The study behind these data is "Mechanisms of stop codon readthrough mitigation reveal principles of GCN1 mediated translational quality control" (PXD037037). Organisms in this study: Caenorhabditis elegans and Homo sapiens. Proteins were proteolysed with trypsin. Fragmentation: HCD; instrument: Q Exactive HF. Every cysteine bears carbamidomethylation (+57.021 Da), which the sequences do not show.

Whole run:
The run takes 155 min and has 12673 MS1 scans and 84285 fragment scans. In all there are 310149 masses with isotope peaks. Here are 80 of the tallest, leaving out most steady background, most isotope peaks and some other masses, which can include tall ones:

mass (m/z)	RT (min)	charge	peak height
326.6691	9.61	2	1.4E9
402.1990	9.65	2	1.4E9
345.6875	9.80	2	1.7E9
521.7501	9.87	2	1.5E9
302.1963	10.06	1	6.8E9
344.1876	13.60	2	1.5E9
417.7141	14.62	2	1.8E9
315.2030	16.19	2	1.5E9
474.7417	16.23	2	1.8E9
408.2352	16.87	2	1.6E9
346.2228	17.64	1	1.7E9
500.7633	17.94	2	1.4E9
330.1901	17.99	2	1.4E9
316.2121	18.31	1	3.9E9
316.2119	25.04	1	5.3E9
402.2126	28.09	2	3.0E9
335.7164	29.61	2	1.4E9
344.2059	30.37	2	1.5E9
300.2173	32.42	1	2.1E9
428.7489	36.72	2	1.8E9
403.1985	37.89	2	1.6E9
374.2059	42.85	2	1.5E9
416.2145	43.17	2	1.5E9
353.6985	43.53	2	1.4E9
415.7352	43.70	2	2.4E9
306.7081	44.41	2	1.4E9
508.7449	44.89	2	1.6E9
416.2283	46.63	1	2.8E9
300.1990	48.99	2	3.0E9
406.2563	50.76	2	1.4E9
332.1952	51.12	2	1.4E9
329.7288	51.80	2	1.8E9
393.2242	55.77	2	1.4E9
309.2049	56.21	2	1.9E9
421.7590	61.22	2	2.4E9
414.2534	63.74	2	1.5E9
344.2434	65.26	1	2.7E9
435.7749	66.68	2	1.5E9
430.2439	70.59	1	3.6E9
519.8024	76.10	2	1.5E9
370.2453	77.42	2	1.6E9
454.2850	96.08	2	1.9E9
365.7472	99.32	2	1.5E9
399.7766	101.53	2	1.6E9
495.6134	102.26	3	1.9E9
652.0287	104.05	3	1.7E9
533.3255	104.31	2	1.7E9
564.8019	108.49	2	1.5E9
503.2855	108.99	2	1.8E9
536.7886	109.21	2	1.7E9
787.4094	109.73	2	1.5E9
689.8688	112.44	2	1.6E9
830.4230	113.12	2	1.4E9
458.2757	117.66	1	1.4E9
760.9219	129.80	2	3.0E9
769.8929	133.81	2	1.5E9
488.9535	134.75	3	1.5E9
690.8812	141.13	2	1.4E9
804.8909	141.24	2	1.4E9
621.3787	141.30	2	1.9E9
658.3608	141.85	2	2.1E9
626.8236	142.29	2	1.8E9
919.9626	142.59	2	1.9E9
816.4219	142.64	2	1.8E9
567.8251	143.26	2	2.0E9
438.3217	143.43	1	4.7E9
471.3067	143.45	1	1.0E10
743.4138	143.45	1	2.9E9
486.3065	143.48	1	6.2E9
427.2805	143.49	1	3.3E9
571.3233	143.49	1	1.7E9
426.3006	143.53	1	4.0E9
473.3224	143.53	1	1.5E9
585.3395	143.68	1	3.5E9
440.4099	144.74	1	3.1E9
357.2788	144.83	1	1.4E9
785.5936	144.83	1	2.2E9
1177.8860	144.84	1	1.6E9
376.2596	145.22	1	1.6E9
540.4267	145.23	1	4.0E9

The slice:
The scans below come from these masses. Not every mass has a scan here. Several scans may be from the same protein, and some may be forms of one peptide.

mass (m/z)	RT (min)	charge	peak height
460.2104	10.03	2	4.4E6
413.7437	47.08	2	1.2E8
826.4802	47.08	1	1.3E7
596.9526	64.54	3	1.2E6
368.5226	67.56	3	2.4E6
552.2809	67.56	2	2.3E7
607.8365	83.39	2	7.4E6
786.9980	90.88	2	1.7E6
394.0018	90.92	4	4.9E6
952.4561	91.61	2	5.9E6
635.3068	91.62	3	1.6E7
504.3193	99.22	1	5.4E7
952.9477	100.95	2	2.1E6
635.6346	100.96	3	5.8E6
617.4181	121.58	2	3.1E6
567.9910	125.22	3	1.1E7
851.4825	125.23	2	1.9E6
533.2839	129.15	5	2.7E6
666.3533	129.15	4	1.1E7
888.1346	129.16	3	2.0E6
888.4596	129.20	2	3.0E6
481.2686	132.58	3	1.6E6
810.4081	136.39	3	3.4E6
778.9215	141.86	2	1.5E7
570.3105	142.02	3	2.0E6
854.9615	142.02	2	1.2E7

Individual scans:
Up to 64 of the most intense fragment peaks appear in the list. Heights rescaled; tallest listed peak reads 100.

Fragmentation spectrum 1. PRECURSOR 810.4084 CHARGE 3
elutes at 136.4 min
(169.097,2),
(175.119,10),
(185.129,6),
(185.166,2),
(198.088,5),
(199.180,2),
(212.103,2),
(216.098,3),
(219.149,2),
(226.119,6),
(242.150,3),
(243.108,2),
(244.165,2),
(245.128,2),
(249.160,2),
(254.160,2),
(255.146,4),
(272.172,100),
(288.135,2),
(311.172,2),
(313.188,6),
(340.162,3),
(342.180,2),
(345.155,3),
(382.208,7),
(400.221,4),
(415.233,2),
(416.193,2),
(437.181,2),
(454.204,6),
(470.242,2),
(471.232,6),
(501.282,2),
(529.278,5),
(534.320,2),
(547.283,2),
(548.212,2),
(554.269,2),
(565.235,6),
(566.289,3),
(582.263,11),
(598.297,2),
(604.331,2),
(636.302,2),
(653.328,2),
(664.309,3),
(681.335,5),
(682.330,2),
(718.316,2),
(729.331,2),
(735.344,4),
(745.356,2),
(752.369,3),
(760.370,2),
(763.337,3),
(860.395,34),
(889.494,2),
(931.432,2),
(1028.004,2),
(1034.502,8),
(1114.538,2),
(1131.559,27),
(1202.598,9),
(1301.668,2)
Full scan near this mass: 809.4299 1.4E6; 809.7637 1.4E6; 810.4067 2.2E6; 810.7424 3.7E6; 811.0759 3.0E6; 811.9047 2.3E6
Explained peaks:
175.119	y1 +R
272.172	y2 +P
1034.502	y8
1131.559	y9 +P
566.289	y9++
1202.598	y10 +A
1301.668	y11 +V
185.129	b2 +AI
313.188	b3 +Q
400.221	b4 +S
547.283	b5 +F
254.160	y2-H2O
255.146	y2-NH3
1114.538	y9-NH3
382.208	b4-H2O
529.278	b5-H2O
169.097	int(AP)
198.088	int(QS-H2O)
216.098	int(QS)
226.119	int(PQ)
242.150	int(IQ)
243.108	int(QN)
245.128	int(FP)
340.162	int(PQN)
342.180	int(NQV)
454.204	int(PQNN)
470.242	int(PPFQ)
582.263	int(PQNNQ)
598.297	int(PPFQQ)
681.335	int(PQNNQV)
Sequence: AIQSFPQNNQVAPPFQQFDPR
Probability correct: 99%
Other candidates: n/a
Source protein: CCCH-type zinc finger protein oma-1 (oma-1, G5EC86)

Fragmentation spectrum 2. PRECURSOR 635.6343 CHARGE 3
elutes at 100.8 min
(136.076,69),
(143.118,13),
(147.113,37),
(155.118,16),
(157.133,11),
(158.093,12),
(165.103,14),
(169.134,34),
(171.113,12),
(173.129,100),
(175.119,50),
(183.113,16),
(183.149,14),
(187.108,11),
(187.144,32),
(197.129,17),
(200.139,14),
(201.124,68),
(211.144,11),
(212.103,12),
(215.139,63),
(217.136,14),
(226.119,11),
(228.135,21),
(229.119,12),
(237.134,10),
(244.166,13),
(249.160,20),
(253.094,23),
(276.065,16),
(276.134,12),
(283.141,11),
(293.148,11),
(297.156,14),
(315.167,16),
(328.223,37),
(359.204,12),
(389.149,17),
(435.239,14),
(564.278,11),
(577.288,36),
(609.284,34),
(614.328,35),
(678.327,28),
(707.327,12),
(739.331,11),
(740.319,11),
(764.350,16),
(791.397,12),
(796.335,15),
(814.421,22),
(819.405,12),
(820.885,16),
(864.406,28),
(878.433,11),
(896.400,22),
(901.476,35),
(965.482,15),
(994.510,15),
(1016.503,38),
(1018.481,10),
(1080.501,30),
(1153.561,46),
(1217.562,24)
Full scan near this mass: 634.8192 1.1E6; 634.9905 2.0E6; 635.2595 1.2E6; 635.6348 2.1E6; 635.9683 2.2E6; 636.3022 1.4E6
Explained peaks:
175.119	y1 +R
435.239	y3 +LM[Oxidation]
564.278	y4 +E
678.327	y5 +N
791.397	y6 +I
878.433	y7 +S
965.482	y8 +S
1080.501	y9 +D
1217.562	y10 +H
609.284	y10++
796.335	y13++ +N[Deamidated]CV
896.400	y15++ +SL
201.124	b2 +LS
158.093	y1-NH3
614.328	y5-CH4SO
901.476	y8-CH4SO
1016.503	y9-CH4SO
1153.561	y10-CH4SO
577.288	y10-CH4SO++
764.350	y13-CH4SO++
864.406	y15-CH4SO++
183.113	b2-H2O
173.129	a2
297.156	int(SIN-H2O)
315.167	int(SIN)
389.149	int(LN[Deamidated]C)
Sequence: LSLN[Deamidated]CVHDSSINELM[Oxidation]R
Probability correct: 85%
Other candidates: something unlisted (confidence 15%)
Source protein: Nop domain-containing protein (nol-58, O45012)

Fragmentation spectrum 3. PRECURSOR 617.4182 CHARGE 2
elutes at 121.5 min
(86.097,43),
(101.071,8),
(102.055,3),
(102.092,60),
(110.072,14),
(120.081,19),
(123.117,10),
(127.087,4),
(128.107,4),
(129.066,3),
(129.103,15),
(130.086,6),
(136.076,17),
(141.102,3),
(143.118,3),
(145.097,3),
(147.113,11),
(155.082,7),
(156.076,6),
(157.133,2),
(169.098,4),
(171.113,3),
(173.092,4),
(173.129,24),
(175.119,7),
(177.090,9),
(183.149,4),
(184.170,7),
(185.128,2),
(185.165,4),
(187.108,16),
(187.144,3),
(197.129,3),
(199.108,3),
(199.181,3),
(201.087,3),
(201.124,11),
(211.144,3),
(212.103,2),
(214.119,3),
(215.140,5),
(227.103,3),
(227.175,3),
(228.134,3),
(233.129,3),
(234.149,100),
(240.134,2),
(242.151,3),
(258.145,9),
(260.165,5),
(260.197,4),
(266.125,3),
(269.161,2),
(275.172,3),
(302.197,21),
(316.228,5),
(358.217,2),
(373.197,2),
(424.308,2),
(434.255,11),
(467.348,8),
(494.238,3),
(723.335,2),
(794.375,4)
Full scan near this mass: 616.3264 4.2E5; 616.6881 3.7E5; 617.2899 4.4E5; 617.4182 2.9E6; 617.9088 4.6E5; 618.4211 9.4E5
Explained peaks: -
Sequence: no peptide assigned

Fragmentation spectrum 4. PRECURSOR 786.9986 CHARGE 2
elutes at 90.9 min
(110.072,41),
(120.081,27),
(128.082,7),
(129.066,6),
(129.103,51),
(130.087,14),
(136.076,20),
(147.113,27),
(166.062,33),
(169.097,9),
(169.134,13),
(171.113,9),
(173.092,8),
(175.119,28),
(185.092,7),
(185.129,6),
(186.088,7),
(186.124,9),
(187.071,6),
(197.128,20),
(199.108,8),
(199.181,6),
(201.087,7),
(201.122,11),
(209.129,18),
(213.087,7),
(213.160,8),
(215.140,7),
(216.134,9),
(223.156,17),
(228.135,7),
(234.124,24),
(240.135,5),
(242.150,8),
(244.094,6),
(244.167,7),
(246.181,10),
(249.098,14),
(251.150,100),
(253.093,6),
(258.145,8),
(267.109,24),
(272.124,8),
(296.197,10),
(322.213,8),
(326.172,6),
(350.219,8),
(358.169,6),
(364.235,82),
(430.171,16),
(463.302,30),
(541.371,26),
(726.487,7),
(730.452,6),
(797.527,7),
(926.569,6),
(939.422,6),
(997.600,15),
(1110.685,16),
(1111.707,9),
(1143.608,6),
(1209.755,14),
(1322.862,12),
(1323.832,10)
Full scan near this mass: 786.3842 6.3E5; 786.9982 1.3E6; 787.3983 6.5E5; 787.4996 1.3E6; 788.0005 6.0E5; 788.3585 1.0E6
Explained peaks:
147.113	y1 +K
246.181	y2 +V
541.371	y5 +PVV
726.487	y7 +GK
797.527	y8 +A
926.569	y9 +E
997.600	y10 +A
1110.685	y11 +I
1209.755	y12 +V
730.452	y14++ +HL
251.150	b2 +IH
364.235	b3 +L
463.302	b4 +V
129.103	y1-H2O
130.087	y1-NH3
223.156	a2
129.066	int(AG)
169.134	int(PV-CO)
173.092	int(AE-CO)
185.129	int(IA)
186.124	int(GK)
197.128	int(PV)
201.087	int(AE)
213.160	int(LV)
272.124	int(AEA)
296.197	int(PVV)
350.219	int(HLV)
110.072	Imm-H
Sequence: IHLVIAEAGKPVVVK
Probability correct: 99%
Other candidates: n/a
Source protein: Proteasome subunit beta type-1 (pbs-6, P34286)

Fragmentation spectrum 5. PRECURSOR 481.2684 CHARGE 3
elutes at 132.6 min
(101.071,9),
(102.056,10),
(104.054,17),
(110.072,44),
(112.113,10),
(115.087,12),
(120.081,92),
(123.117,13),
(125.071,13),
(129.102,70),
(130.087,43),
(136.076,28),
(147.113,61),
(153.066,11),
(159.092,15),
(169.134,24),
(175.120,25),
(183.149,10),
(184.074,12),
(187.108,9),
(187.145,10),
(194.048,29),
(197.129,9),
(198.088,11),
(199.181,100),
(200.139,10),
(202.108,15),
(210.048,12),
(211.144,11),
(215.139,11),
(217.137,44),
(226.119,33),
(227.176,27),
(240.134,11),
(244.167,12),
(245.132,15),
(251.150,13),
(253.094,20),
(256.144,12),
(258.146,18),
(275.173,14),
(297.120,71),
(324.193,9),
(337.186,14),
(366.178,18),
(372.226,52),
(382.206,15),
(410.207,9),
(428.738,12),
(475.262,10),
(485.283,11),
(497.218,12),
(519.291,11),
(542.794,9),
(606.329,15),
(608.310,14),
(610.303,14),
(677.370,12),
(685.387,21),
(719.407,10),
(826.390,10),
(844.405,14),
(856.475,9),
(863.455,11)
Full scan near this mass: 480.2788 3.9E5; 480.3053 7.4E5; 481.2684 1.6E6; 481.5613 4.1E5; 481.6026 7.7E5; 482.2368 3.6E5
Explained peaks:
147.113	y1 +K
275.173	y2 +Q
372.226	y3 +P
519.291	y4 +F
606.329	y5 +S
719.407	y6 +L
856.475	y7 +H
428.738	y7++
542.794	y9++ +LD
608.310	y10++ +M
227.176	b2 +LL
129.102	y1-H2O
130.087	y1-NH3
258.146	y2-NH3
199.181	a2
475.262	p-H2O+++
217.137	int(LM-CO)
226.119	int(PQ)
245.132	int(LM)
251.150	int(HL)
253.094	int(DH)
366.178	int(LDH)
497.218	int(MLDH)
101.071	Imm-Q
104.054	Imm-M
110.072	Imm-H
120.081	Imm-F
Sequence: LLMLDHLSFPQK
Probability correct: 99%
Other candidates: n/a
Source protein: Putative glycerophosphocholine phosphodiesterase GPCPD1 homolog 2 (gpcp-2, Q10003)

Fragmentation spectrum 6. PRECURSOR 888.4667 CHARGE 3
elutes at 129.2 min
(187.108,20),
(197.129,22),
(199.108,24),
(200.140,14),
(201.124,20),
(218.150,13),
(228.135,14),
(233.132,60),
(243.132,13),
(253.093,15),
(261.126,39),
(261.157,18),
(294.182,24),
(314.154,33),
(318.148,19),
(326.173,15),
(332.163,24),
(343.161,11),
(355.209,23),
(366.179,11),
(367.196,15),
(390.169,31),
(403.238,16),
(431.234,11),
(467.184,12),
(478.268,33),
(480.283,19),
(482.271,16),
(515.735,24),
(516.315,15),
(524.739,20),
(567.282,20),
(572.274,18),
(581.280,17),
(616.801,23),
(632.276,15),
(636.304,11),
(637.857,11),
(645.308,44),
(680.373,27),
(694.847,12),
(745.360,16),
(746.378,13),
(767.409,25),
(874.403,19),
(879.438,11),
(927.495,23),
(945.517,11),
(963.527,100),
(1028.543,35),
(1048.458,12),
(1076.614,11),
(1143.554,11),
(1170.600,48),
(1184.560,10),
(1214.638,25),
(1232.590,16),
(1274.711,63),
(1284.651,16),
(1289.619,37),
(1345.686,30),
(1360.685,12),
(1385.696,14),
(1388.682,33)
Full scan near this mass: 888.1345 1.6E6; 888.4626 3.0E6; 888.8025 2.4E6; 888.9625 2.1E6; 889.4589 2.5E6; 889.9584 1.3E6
Explained peaks:
218.150	y2 +AK
355.209	y3 +H
680.373	y6 +PLD
767.409	y7 +S
963.527	y9 +PV
482.271	y9++
1076.614	y10 +L
1274.711	y12 +PT
637.857	y12++
632.276	b5
745.360	b6 +L
874.403	b7 +E
1048.458	b9 +SS
524.739	b9++
581.280	b10++ +L
1232.590	b11 +A
616.801	b11++
1289.619	b12 +G
645.308	b12++
1388.682	b13 +V
694.847	b13++
200.140	y2-H2O
945.517	y9-H2O
515.735	b9-H2O++
1143.554	b10-H2O
572.274	b10-H2O++
636.304	b12-H2O++
201.124	a2
1360.685	a13
187.108	int(VS)
197.129	int(VP)
199.108	int(PT)
228.135	int(AGV)
243.132	int(LE)
253.093	int(DH)
326.173	int(PLD)
366.179	int(LDH)
Sequence: IDEHHLESSLAGVPTLPVSPLDHAK selected as M+1
Probability correct: 99%
Other candidates: n/a
Source protein: CCCH-type zinc finger protein oma-1 (oma-1, G5EC86)

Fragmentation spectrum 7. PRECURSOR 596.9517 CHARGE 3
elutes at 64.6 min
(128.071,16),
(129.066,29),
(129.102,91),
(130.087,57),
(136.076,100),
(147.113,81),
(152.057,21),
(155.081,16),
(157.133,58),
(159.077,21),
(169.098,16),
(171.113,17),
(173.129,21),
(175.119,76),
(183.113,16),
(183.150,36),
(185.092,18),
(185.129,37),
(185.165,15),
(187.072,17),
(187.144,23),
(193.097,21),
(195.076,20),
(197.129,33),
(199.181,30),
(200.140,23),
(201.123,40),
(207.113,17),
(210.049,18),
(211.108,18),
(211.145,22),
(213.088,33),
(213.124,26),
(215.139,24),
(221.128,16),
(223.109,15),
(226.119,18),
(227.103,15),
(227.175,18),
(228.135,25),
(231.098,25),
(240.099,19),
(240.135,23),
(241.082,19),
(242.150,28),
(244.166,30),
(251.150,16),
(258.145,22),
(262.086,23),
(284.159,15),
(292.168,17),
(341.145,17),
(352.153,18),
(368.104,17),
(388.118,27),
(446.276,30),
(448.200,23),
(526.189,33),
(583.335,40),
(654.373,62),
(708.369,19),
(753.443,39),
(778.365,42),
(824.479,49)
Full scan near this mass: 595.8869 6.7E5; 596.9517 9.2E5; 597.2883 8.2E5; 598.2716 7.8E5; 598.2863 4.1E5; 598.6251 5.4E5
Explained peaks:
175.119	y1 +R
446.276	y4 +SLA
583.335	y5 +H
292.168	y5++
654.373	y6 +A
753.443	y7 +V
824.479	y8 +A
241.082	b2-H2O
388.118	b3-H2O
231.098	a2
242.150	int(AVA)
Sequence: EEM[Oxidation]NAM[Oxidation]NLAVAHSLAR
Probability correct: 90%
Other candidates: n/a
Source protein: Nop domain-containing protein (nol-58, O45012)

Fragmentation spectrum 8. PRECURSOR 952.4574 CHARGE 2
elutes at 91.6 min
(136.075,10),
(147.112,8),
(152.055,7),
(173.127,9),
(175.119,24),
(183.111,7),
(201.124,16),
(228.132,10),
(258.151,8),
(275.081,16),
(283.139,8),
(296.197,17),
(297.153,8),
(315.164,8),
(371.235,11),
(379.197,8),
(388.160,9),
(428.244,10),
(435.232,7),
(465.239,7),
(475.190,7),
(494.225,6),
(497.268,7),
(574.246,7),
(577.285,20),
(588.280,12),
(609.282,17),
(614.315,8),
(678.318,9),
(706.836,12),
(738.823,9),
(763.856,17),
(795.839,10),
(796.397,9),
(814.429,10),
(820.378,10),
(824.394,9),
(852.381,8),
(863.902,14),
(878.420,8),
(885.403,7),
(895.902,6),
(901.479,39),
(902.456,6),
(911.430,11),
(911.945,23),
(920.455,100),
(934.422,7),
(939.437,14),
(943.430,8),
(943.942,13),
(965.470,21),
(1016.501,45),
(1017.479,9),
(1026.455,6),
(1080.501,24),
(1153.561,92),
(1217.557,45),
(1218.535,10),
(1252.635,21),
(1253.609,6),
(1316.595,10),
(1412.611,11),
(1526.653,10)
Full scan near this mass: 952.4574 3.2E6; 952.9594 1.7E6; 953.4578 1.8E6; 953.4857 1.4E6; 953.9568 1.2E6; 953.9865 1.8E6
Against scan 2, this peptide measures about 0.98 Da lighter. Recurring here: that scan's y1, y3, y5, y7, y8, y9, y10 and y10++. Shifted by that mass, divided by the ion's charge: that scan's y13++ to 795.839, y15++ to 895.902.
Explained peaks:
175.119	y1 +R
435.232	y3 +LM[Oxidation]
678.318	y5 +NE
878.420	y7 +SI
965.470	y8 +S
1080.501	y9 +D
1217.557	y10 +H
609.282	y10++
1316.595	y11 +V
738.823	y12++ +C
795.839	y13++ +N
852.381	y14++ +L
895.902	y15++ +S
201.124	b2 +LS
428.244	b4 +LN
588.280	b5 +C
824.394	b7 +VH
939.437	b8 +D
1026.455	b9 +S
258.151	y2-CH4SO
371.235	y3-CH4SO
614.315	y5-CH4SO
814.429	y7-CH4SO
863.902	y15-CH4SO++
183.111	b2-H2O
296.197	b3-H2O
173.127	a2
911.430	a8
943.430	p-H2O++
943.942	p-NH3++
297.153	int(SLN-H2O)
315.164	int(SLN)
388.160	int(LNC)
475.190	int(SLNC)
Sequence: LSLNCVHDSSINELM[Oxidation]R
Probability correct: 99%
Other candidates: n/a
Source protein: Nop domain-containing protein (nol-58, O45012)

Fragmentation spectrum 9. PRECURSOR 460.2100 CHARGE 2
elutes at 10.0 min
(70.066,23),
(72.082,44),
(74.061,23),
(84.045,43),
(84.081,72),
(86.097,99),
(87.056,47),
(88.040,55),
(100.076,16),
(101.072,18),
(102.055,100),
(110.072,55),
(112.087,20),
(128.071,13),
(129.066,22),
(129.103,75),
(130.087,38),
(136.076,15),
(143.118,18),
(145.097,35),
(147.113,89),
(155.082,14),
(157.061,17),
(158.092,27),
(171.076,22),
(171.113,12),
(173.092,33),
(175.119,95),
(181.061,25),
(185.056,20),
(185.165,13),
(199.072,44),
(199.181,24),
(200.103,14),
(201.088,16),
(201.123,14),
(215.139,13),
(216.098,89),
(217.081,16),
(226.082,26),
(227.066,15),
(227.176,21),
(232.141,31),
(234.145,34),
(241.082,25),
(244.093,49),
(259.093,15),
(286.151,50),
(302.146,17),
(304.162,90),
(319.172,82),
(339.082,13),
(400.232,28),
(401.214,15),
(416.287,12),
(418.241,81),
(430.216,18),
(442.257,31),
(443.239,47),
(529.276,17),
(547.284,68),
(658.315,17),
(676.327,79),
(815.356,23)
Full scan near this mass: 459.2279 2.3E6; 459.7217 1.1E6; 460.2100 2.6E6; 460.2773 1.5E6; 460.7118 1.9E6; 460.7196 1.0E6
Explained peaks:
175.119	y1 +R
232.141	y2 +G
319.172	y3 +S
418.241	y4 +V
547.284	y5 +E
676.327	y6 +E
244.093	b2 +NE
158.092	y1-NH3
302.146	y3-NH3
400.232	y4-H2O
401.214	y4-NH3
529.276	y5-H2O
658.315	y6-H2O
226.082	b2-H2O
227.066	b2-NH3
87.056	a1
216.098	a2
72.082	Imm-V
84.045	Imm-E-H2O
102.055	Imm-E
112.087	Imm-R-NH3
Sequence: NEEEVSGR
Probability correct: 99%
Other candidates: n/a
Source protein: Putative RNA polymerase II transcriptional coactivator (T13F2.2, Q94045)

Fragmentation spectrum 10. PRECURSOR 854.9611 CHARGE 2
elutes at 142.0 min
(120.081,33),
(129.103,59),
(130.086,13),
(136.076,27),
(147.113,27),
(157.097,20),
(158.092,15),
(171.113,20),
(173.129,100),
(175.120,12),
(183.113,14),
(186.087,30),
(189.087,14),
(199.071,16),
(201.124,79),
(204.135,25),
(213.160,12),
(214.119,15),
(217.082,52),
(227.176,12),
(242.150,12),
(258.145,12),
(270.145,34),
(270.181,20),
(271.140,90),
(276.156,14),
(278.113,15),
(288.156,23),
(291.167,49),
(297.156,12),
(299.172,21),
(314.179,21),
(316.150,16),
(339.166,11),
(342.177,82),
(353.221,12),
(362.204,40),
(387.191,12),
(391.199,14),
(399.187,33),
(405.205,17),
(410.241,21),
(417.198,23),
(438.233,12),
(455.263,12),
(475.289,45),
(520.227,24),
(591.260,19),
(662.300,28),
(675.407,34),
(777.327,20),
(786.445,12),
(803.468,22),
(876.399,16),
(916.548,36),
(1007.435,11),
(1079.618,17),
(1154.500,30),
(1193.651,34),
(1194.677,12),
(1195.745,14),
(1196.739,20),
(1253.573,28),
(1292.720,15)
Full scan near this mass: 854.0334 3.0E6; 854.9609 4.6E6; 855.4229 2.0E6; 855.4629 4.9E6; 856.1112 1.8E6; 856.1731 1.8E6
Explained peaks:
147.113	y1 +K
204.135	y2 +G
291.167	y3 +S
362.204	y4 +A
475.289	y5 +L
675.407	y7 +SI
803.468	y8 +Q
916.548	y9 +L
1079.618	y10 +Y
1193.651	y11 +N
1292.720	y12 +V
201.124	b2 +SL
288.156	b3 +S
417.198	b4 +E
129.103	y1-H2O
130.086	y1-NH3
183.113	b2-H2O
270.145	b3-H2O
399.187	b4-H2O
173.129	a2
189.087	int(SE-CO)
199.071	int(SE-H2O)
214.119	int(VN)
217.082	int(SE)
227.176	int(IL)
242.150	int(LQ)
278.113	int(NY)
316.150	int(SEV)
391.199	int(NYL)
136.076	Imm-Y
Sequence: SLSEVNYLQSILASGK
Probability correct: 99%
Other candidates: n/a
Source protein: Probable U2 small nuclear ribonucleoprotein A' (mog-2, Q9BLB6)

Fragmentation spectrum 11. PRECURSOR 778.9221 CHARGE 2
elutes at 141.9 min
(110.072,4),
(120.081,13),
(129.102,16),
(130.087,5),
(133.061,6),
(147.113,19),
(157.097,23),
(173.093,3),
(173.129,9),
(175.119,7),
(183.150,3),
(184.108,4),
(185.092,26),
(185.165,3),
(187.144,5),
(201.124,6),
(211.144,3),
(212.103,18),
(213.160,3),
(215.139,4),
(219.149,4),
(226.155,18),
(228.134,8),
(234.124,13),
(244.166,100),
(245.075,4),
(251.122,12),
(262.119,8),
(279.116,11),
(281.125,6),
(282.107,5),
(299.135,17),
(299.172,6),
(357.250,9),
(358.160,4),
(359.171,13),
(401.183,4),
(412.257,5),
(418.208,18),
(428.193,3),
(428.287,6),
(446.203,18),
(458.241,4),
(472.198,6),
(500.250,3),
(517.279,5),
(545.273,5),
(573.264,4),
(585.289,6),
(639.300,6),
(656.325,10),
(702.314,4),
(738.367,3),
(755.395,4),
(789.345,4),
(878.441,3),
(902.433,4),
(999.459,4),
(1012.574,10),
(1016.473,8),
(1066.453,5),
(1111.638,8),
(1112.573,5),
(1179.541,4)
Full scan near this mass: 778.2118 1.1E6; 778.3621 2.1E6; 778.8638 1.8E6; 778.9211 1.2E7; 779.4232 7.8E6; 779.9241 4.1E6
Explained peaks:
147.113	y1 +K
244.166	y2 +P
357.250	y3 +I
428.287	y4 +A
1012.574	y9
1111.638	y10 +V
185.092	b2 +SP
299.135	b3 +N
446.203	b4 +F
545.273	b5 +V
789.345	b7 +DE
902.433	b8 +L
1016.473	b9 +N
129.102	y1-H2O
130.087	y1-NH3
226.155	y2-H2O
281.125	b3-H2O
282.107	b3-NH3
428.193	b4-H2O
157.097	a2
418.208	a4
517.279	a5
183.150	int(IP-CO)
184.108	int(PN-CO)
211.144	int(IP)
212.103	int(PN)
228.134	int(LN)
234.124	int(NF-CO)
245.075	int(DE)
262.119	int(NF)
299.172	int(NIA)
358.160	int(DEL)
359.171	int(PNF)
412.257	int(LNIA)
458.241	int(PNFV)
573.264	int(PNFVD)
702.314	int(PNFVDE)
120.081	Imm-F
Sequence: SPNFVDELNIAIPK
Probability correct: 99%
Other candidates: n/a
Source protein: Protein linkin (lnkn-1, P30639)

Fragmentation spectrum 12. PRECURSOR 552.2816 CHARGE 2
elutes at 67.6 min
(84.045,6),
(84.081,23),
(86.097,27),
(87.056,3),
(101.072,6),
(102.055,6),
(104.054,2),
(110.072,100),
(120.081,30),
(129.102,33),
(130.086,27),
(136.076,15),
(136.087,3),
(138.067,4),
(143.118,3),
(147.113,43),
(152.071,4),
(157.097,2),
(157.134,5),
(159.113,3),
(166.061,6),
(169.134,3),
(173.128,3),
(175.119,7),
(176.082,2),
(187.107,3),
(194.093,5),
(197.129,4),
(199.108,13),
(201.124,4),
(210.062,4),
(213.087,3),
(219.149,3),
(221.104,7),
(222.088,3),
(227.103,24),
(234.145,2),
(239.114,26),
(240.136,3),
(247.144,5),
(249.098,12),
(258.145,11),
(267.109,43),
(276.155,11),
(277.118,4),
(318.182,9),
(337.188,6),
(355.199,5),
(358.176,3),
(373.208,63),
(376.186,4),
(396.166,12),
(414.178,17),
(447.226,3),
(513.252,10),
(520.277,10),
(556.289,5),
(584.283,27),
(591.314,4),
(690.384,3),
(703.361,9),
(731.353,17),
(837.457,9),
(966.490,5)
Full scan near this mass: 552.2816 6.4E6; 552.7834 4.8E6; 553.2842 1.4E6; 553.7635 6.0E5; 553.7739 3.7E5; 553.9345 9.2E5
Explained peaks:
147.113	y1 +K
276.155	y2 +E
373.208	y3 +P
520.277	y4 +F
591.314	y5 +A
690.384	y6 +V
837.457	y7 +F
966.490	y8 +E
267.109	b2 +HE
414.178	b3 +F
584.283	b5 +VA
731.353	b6 +F
129.102	y1-H2O
130.086	y1-NH3
258.145	y2-H2O
355.199	y3-H2O
249.098	b2-H2O
396.166	b3-H2O
239.114	a2
556.289	a5
703.361	a6
199.108	int(PE-CO)
219.149	int(FV-CO)
227.103	int(PE)
247.144	int(FV)
277.118	int(EF)
318.182	int(FVA)
358.176	int(EFV-H2O)
376.186	int(EFV)
447.226	int(EFVA)
84.045	Imm-E-H2O
84.081	Imm-K-NH3
102.055	Imm-E
110.072	Imm-H
120.081	Imm-F
Sequence: HEFVAFPEK
Probability correct: 99%
Other candidates: n/a
Source protein: Protein linkin (lnkn-1, P30639)

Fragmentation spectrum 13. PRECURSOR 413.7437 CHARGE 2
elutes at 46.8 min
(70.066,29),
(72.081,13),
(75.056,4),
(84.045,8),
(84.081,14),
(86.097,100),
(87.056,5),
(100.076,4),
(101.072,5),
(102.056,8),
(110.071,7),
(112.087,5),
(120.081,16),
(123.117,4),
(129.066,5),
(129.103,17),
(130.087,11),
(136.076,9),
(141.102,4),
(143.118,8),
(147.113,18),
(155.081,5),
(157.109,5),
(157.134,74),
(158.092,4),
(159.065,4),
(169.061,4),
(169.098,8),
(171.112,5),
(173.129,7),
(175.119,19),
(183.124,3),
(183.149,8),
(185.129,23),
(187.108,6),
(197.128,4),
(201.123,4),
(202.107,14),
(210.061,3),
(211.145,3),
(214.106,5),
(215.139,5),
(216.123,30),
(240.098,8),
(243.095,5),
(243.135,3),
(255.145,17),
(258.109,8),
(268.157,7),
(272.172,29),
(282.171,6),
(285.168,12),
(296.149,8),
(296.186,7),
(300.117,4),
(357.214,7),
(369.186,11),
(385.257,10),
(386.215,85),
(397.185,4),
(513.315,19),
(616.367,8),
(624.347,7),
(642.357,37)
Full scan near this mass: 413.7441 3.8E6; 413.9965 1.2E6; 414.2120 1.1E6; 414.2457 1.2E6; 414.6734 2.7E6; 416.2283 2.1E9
Explained peaks:
175.119	y1 +R
272.172	y2 +P
385.257	y3 +I
513.315	y4 +Q
642.357	y5 +E
185.129	b2 +AL
157.109	y1-H2O
158.092	y1-NH3
255.145	y2-NH3
624.347	y5-H2O
157.134	a2
183.149	int(IP-CO)
211.145	int(IP)
215.139	int(LE-CO)
240.098	int(EQ-H2O)
243.135	int(LE)
258.109	int(EQ)
70.066	Imm-P
84.045	Imm-E-H2O
86.097	Imm-L/I
101.072	Imm-Q
102.056	Imm-E
112.087	Imm-R-NH3
Sequence: ALEQIPR
Probability correct: 99%
Other candidates: n/a
Source protein: Probable NADH dehydrogenase [ubiquinone] 1 alpha subcomplex subunit 5 (ndua-5, Q18359)

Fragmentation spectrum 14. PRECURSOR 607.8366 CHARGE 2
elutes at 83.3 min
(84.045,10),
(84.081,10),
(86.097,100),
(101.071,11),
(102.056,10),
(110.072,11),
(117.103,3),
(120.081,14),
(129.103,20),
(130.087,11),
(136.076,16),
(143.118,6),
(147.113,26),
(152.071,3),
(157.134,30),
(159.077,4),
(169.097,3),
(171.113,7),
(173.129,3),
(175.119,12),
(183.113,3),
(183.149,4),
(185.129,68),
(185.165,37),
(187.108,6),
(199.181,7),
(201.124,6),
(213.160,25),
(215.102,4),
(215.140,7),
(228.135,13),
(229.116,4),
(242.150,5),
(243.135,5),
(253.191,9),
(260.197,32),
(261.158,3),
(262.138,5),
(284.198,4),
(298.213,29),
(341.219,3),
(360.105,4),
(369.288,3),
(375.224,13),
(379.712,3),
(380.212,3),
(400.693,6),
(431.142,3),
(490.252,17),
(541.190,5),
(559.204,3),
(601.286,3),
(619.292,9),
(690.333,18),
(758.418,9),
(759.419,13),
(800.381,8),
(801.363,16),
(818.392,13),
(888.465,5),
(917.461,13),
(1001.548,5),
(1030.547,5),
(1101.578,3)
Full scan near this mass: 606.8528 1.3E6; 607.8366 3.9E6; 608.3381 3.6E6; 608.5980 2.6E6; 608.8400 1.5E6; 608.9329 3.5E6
Explained peaks:
147.113	y1 +K
260.197	y2 +I
375.224	y3 +D
490.252	y4 +N[Deamidated]
619.292	y5 +E
690.333	y6 +A
818.392	y7 +Q
917.461	y8 +V
1030.547	y9 +L
1101.578	y10 +A
185.129	b2 +LA
298.213	b3 +L
129.103	y1-H2O
130.087	y1-NH3
601.286	y5-H2O
800.381	y7-H2O
801.363	y7-NH3
400.693	y7-H2O++
157.134	a2
185.165	int(LV-CO)
213.160	int(LV)
228.135	int(VQ)
284.198	int(ALV)
341.219	int(LVQ)
360.105	int(EN[Deamidated]D)
431.142	int(AEN[Deamidated]D)
84.045	Imm-E-H2O
84.081	Imm-K-NH3
86.097	Imm-L/I
101.071	Imm-Q
102.056	Imm-E
Sequence: LALVQAEN[Deamidated]DIK
Probability correct: 99%
Other candidates: n/a
Source protein: Probable NADH dehydrogenase [ubiquinone] 1 alpha subcomplex subunit 5 (ndua-5, Q18359)

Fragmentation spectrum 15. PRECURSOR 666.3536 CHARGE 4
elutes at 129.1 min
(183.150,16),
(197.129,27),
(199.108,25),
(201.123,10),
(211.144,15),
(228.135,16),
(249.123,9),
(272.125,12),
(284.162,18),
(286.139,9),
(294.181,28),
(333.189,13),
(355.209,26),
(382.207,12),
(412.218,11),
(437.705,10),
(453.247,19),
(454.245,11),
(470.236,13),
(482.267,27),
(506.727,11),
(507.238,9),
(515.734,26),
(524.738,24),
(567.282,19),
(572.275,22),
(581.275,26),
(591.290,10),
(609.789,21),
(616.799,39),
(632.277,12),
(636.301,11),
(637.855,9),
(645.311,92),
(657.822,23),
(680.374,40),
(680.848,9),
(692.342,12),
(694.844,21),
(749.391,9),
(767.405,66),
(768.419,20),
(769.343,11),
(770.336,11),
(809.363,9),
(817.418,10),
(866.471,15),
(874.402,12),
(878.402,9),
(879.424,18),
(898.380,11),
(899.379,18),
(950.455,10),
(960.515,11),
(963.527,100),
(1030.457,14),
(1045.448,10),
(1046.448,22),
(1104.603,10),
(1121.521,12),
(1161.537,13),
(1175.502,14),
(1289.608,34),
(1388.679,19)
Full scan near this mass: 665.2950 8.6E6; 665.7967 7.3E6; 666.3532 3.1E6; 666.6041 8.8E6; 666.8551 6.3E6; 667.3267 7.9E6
Explained peaks:
355.209	y3 +HAK
470.236	y4 +D
680.374	y6 +PL
767.405	y7 +S
866.471	y8 +V
963.527	y9 +P
482.267	y9++
637.855	y12++ +PTL
632.277	b5
249.123	b6+++ +L
874.402	b7 +E
437.705	b7++
524.738	b9++ +SS
1161.537	b10 +L
581.275	b10++
616.799	b11++ +A
1289.608	b12 +G
645.311	b12++
1388.679	b13 +V
694.844	b13++
749.391	y7-H2O
1030.457	b9-H2O
515.734	b9-H2O++
572.275	b10-H2O++
636.301	b12-H2O++
201.123	a2
183.150	int(LP-CO)
197.129	int(VP)
199.108	int(PT)
211.144	int(LP)
228.135	int(AGV)
284.162	int(PVS)
Sequence: IDEHHLESSLAGVPTLPVSPLDHAK
Probability correct: 99%
Other candidates: n/a
Source protein: CCCH-type zinc finger protein oma-1 (oma-1, G5EC86)

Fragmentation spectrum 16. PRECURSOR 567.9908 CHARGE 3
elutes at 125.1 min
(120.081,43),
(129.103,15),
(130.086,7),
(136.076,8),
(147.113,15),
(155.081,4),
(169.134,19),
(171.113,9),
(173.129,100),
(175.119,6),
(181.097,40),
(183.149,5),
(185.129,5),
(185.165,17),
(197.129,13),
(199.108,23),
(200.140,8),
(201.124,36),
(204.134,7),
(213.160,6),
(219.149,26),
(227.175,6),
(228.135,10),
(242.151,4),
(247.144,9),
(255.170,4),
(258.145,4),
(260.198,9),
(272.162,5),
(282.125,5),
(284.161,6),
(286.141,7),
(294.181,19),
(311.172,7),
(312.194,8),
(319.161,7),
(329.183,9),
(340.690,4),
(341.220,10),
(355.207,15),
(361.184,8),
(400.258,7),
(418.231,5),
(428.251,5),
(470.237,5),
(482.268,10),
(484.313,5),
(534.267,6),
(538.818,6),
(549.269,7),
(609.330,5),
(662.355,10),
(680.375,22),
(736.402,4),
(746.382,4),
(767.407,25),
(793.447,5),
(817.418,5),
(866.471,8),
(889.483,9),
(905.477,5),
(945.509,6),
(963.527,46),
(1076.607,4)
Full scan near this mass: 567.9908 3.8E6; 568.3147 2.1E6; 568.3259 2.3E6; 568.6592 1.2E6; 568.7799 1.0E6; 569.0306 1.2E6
Compared with scan 15, this peptide measures about 960.43 Da lighter. The peaks in common include that scan's y3, y4, y6, y7, y8, y9 and y9++. Shifted by that mass: scan 15's b13 to 428.251 (b5 here).
Explained peaks:
147.113	y1 +K
355.207	y3 +HA
470.237	y4 +D
680.375	y6 +PL
340.690	y6++
767.407	y7 +S
866.471	y8 +V
963.527	y9 +P
482.268	y9++
1076.607	y10 +L
201.124	b2 +SL
272.162	b3 +A
329.183	b4 +G
428.251	b5 +V
129.103	y1-H2O
130.086	y1-NH3
200.140	y2-H2O
662.355	y6-H2O
945.509	y9-H2O
311.172	b4-H2O
173.129	a2
400.258	a5
169.134	int(VP-CO)
171.113	int(PT-CO)
181.097	int(PT-H2O)
185.129	int(LA)
197.129	int(VP)
199.108	int(PT)
228.135	int(AGV)
242.151	int(LAG)
284.161	int(PVS)
294.181	int(PTL-H2O)
312.194	int(PTL)
341.220	int(LAGV)
534.267	int(PLDHA)
609.330	int(PVSPLD)
Sequence: SLAGVPTLPVSPLDHAK
Probability correct: 99%
Other candidates: n/a
Source protein: CCCH-type zinc finger protein oma-1 (oma-1, G5EC86)

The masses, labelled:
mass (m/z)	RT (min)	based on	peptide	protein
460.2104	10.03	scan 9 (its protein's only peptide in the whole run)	NEEEVSGR	T13F2.2 (rests on one peptide)
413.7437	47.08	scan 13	ALEQIPR	ndua-5
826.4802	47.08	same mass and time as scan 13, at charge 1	ALEQIPR	ndua-5
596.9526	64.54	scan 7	EEM[Oxidation]NAM[Oxidation]NLAVAHSLAR	nol-58
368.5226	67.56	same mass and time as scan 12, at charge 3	HEFVAFPEK	lnkn-1
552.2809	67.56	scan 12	HEFVAFPEK	lnkn-1
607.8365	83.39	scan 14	LALVQAEN[Deamidated]DIK	ndua-5
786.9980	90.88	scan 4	IHLVIAEAGKPVVVK	pbs-6
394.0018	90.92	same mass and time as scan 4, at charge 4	IHLVIAEAGKPVVVK	pbs-6
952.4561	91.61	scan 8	LSLNCVHDSSINELM[Oxidation]R	nol-58
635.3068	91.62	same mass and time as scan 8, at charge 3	LSLNCVHDSSINELM[Oxidation]R	nol-58
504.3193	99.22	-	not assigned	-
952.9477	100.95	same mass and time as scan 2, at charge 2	LSLN[Deamidated]CVHDSSINELM[Oxidation]R	nol-58
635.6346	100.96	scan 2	LSLN[Deamidated]CVHDSSINELM[Oxidation]R	nol-58
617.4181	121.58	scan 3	not assigned	-
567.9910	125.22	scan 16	SLAGVPTLPVSPLDHAK	oma-1
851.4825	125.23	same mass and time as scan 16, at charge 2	SLAGVPTLPVSPLDHAK	oma-1
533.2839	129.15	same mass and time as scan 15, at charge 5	IDEHHLESSLAGVPTLPVSPLDHAK	oma-1
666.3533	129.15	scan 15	IDEHHLESSLAGVPTLPVSPLDHAK	oma-1
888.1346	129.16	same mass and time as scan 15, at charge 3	IDEHHLESSLAGVPTLPVSPLDHAK	oma-1
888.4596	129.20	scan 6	IDEHHLESSLAGVPTLPVSPLDHAK selected as M+1	oma-1
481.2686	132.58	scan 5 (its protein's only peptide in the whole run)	LLMLDHLSFPQK	gpcp-2 (rests on one peptide)
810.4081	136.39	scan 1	AIQSFPQNNQVAPPFQQFDPR	oma-1
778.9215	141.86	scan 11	SPNFVDELNIAIPK	lnkn-1
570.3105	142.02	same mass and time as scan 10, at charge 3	SLSEVNYLQSILASGK	mog-2
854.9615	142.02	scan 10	SLSEVNYLQSILASGK	mog-2

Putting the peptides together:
- Scans 1, 6, 15 and 16: 3 peptides of CCCH-type zinc finger protein oma-1 (oma-1, G5EC86). These scans cover residues 11-35 and 80-100 of its 407 residues.
- Scans 2, 7 and 8: 2 peptides of Nop domain-containing protein (nol-58, O45012). These scans cover residues 101-116 and 131-146 of its 487 residues.
- Scans 11 and 12: 2 peptides of Protein linkin (lnkn-1, P30639). These scans cover residues 186-194 and 496-509 of its 599 residues.
- Scans 13 and 14: 2 peptides of Probable NADH dehydrogenase [ubiquinone] 1 alpha subcomplex subunit 5 (ndua-5, Q18359). These scans cover residues 68-74 and 90-100 of its 150 residues.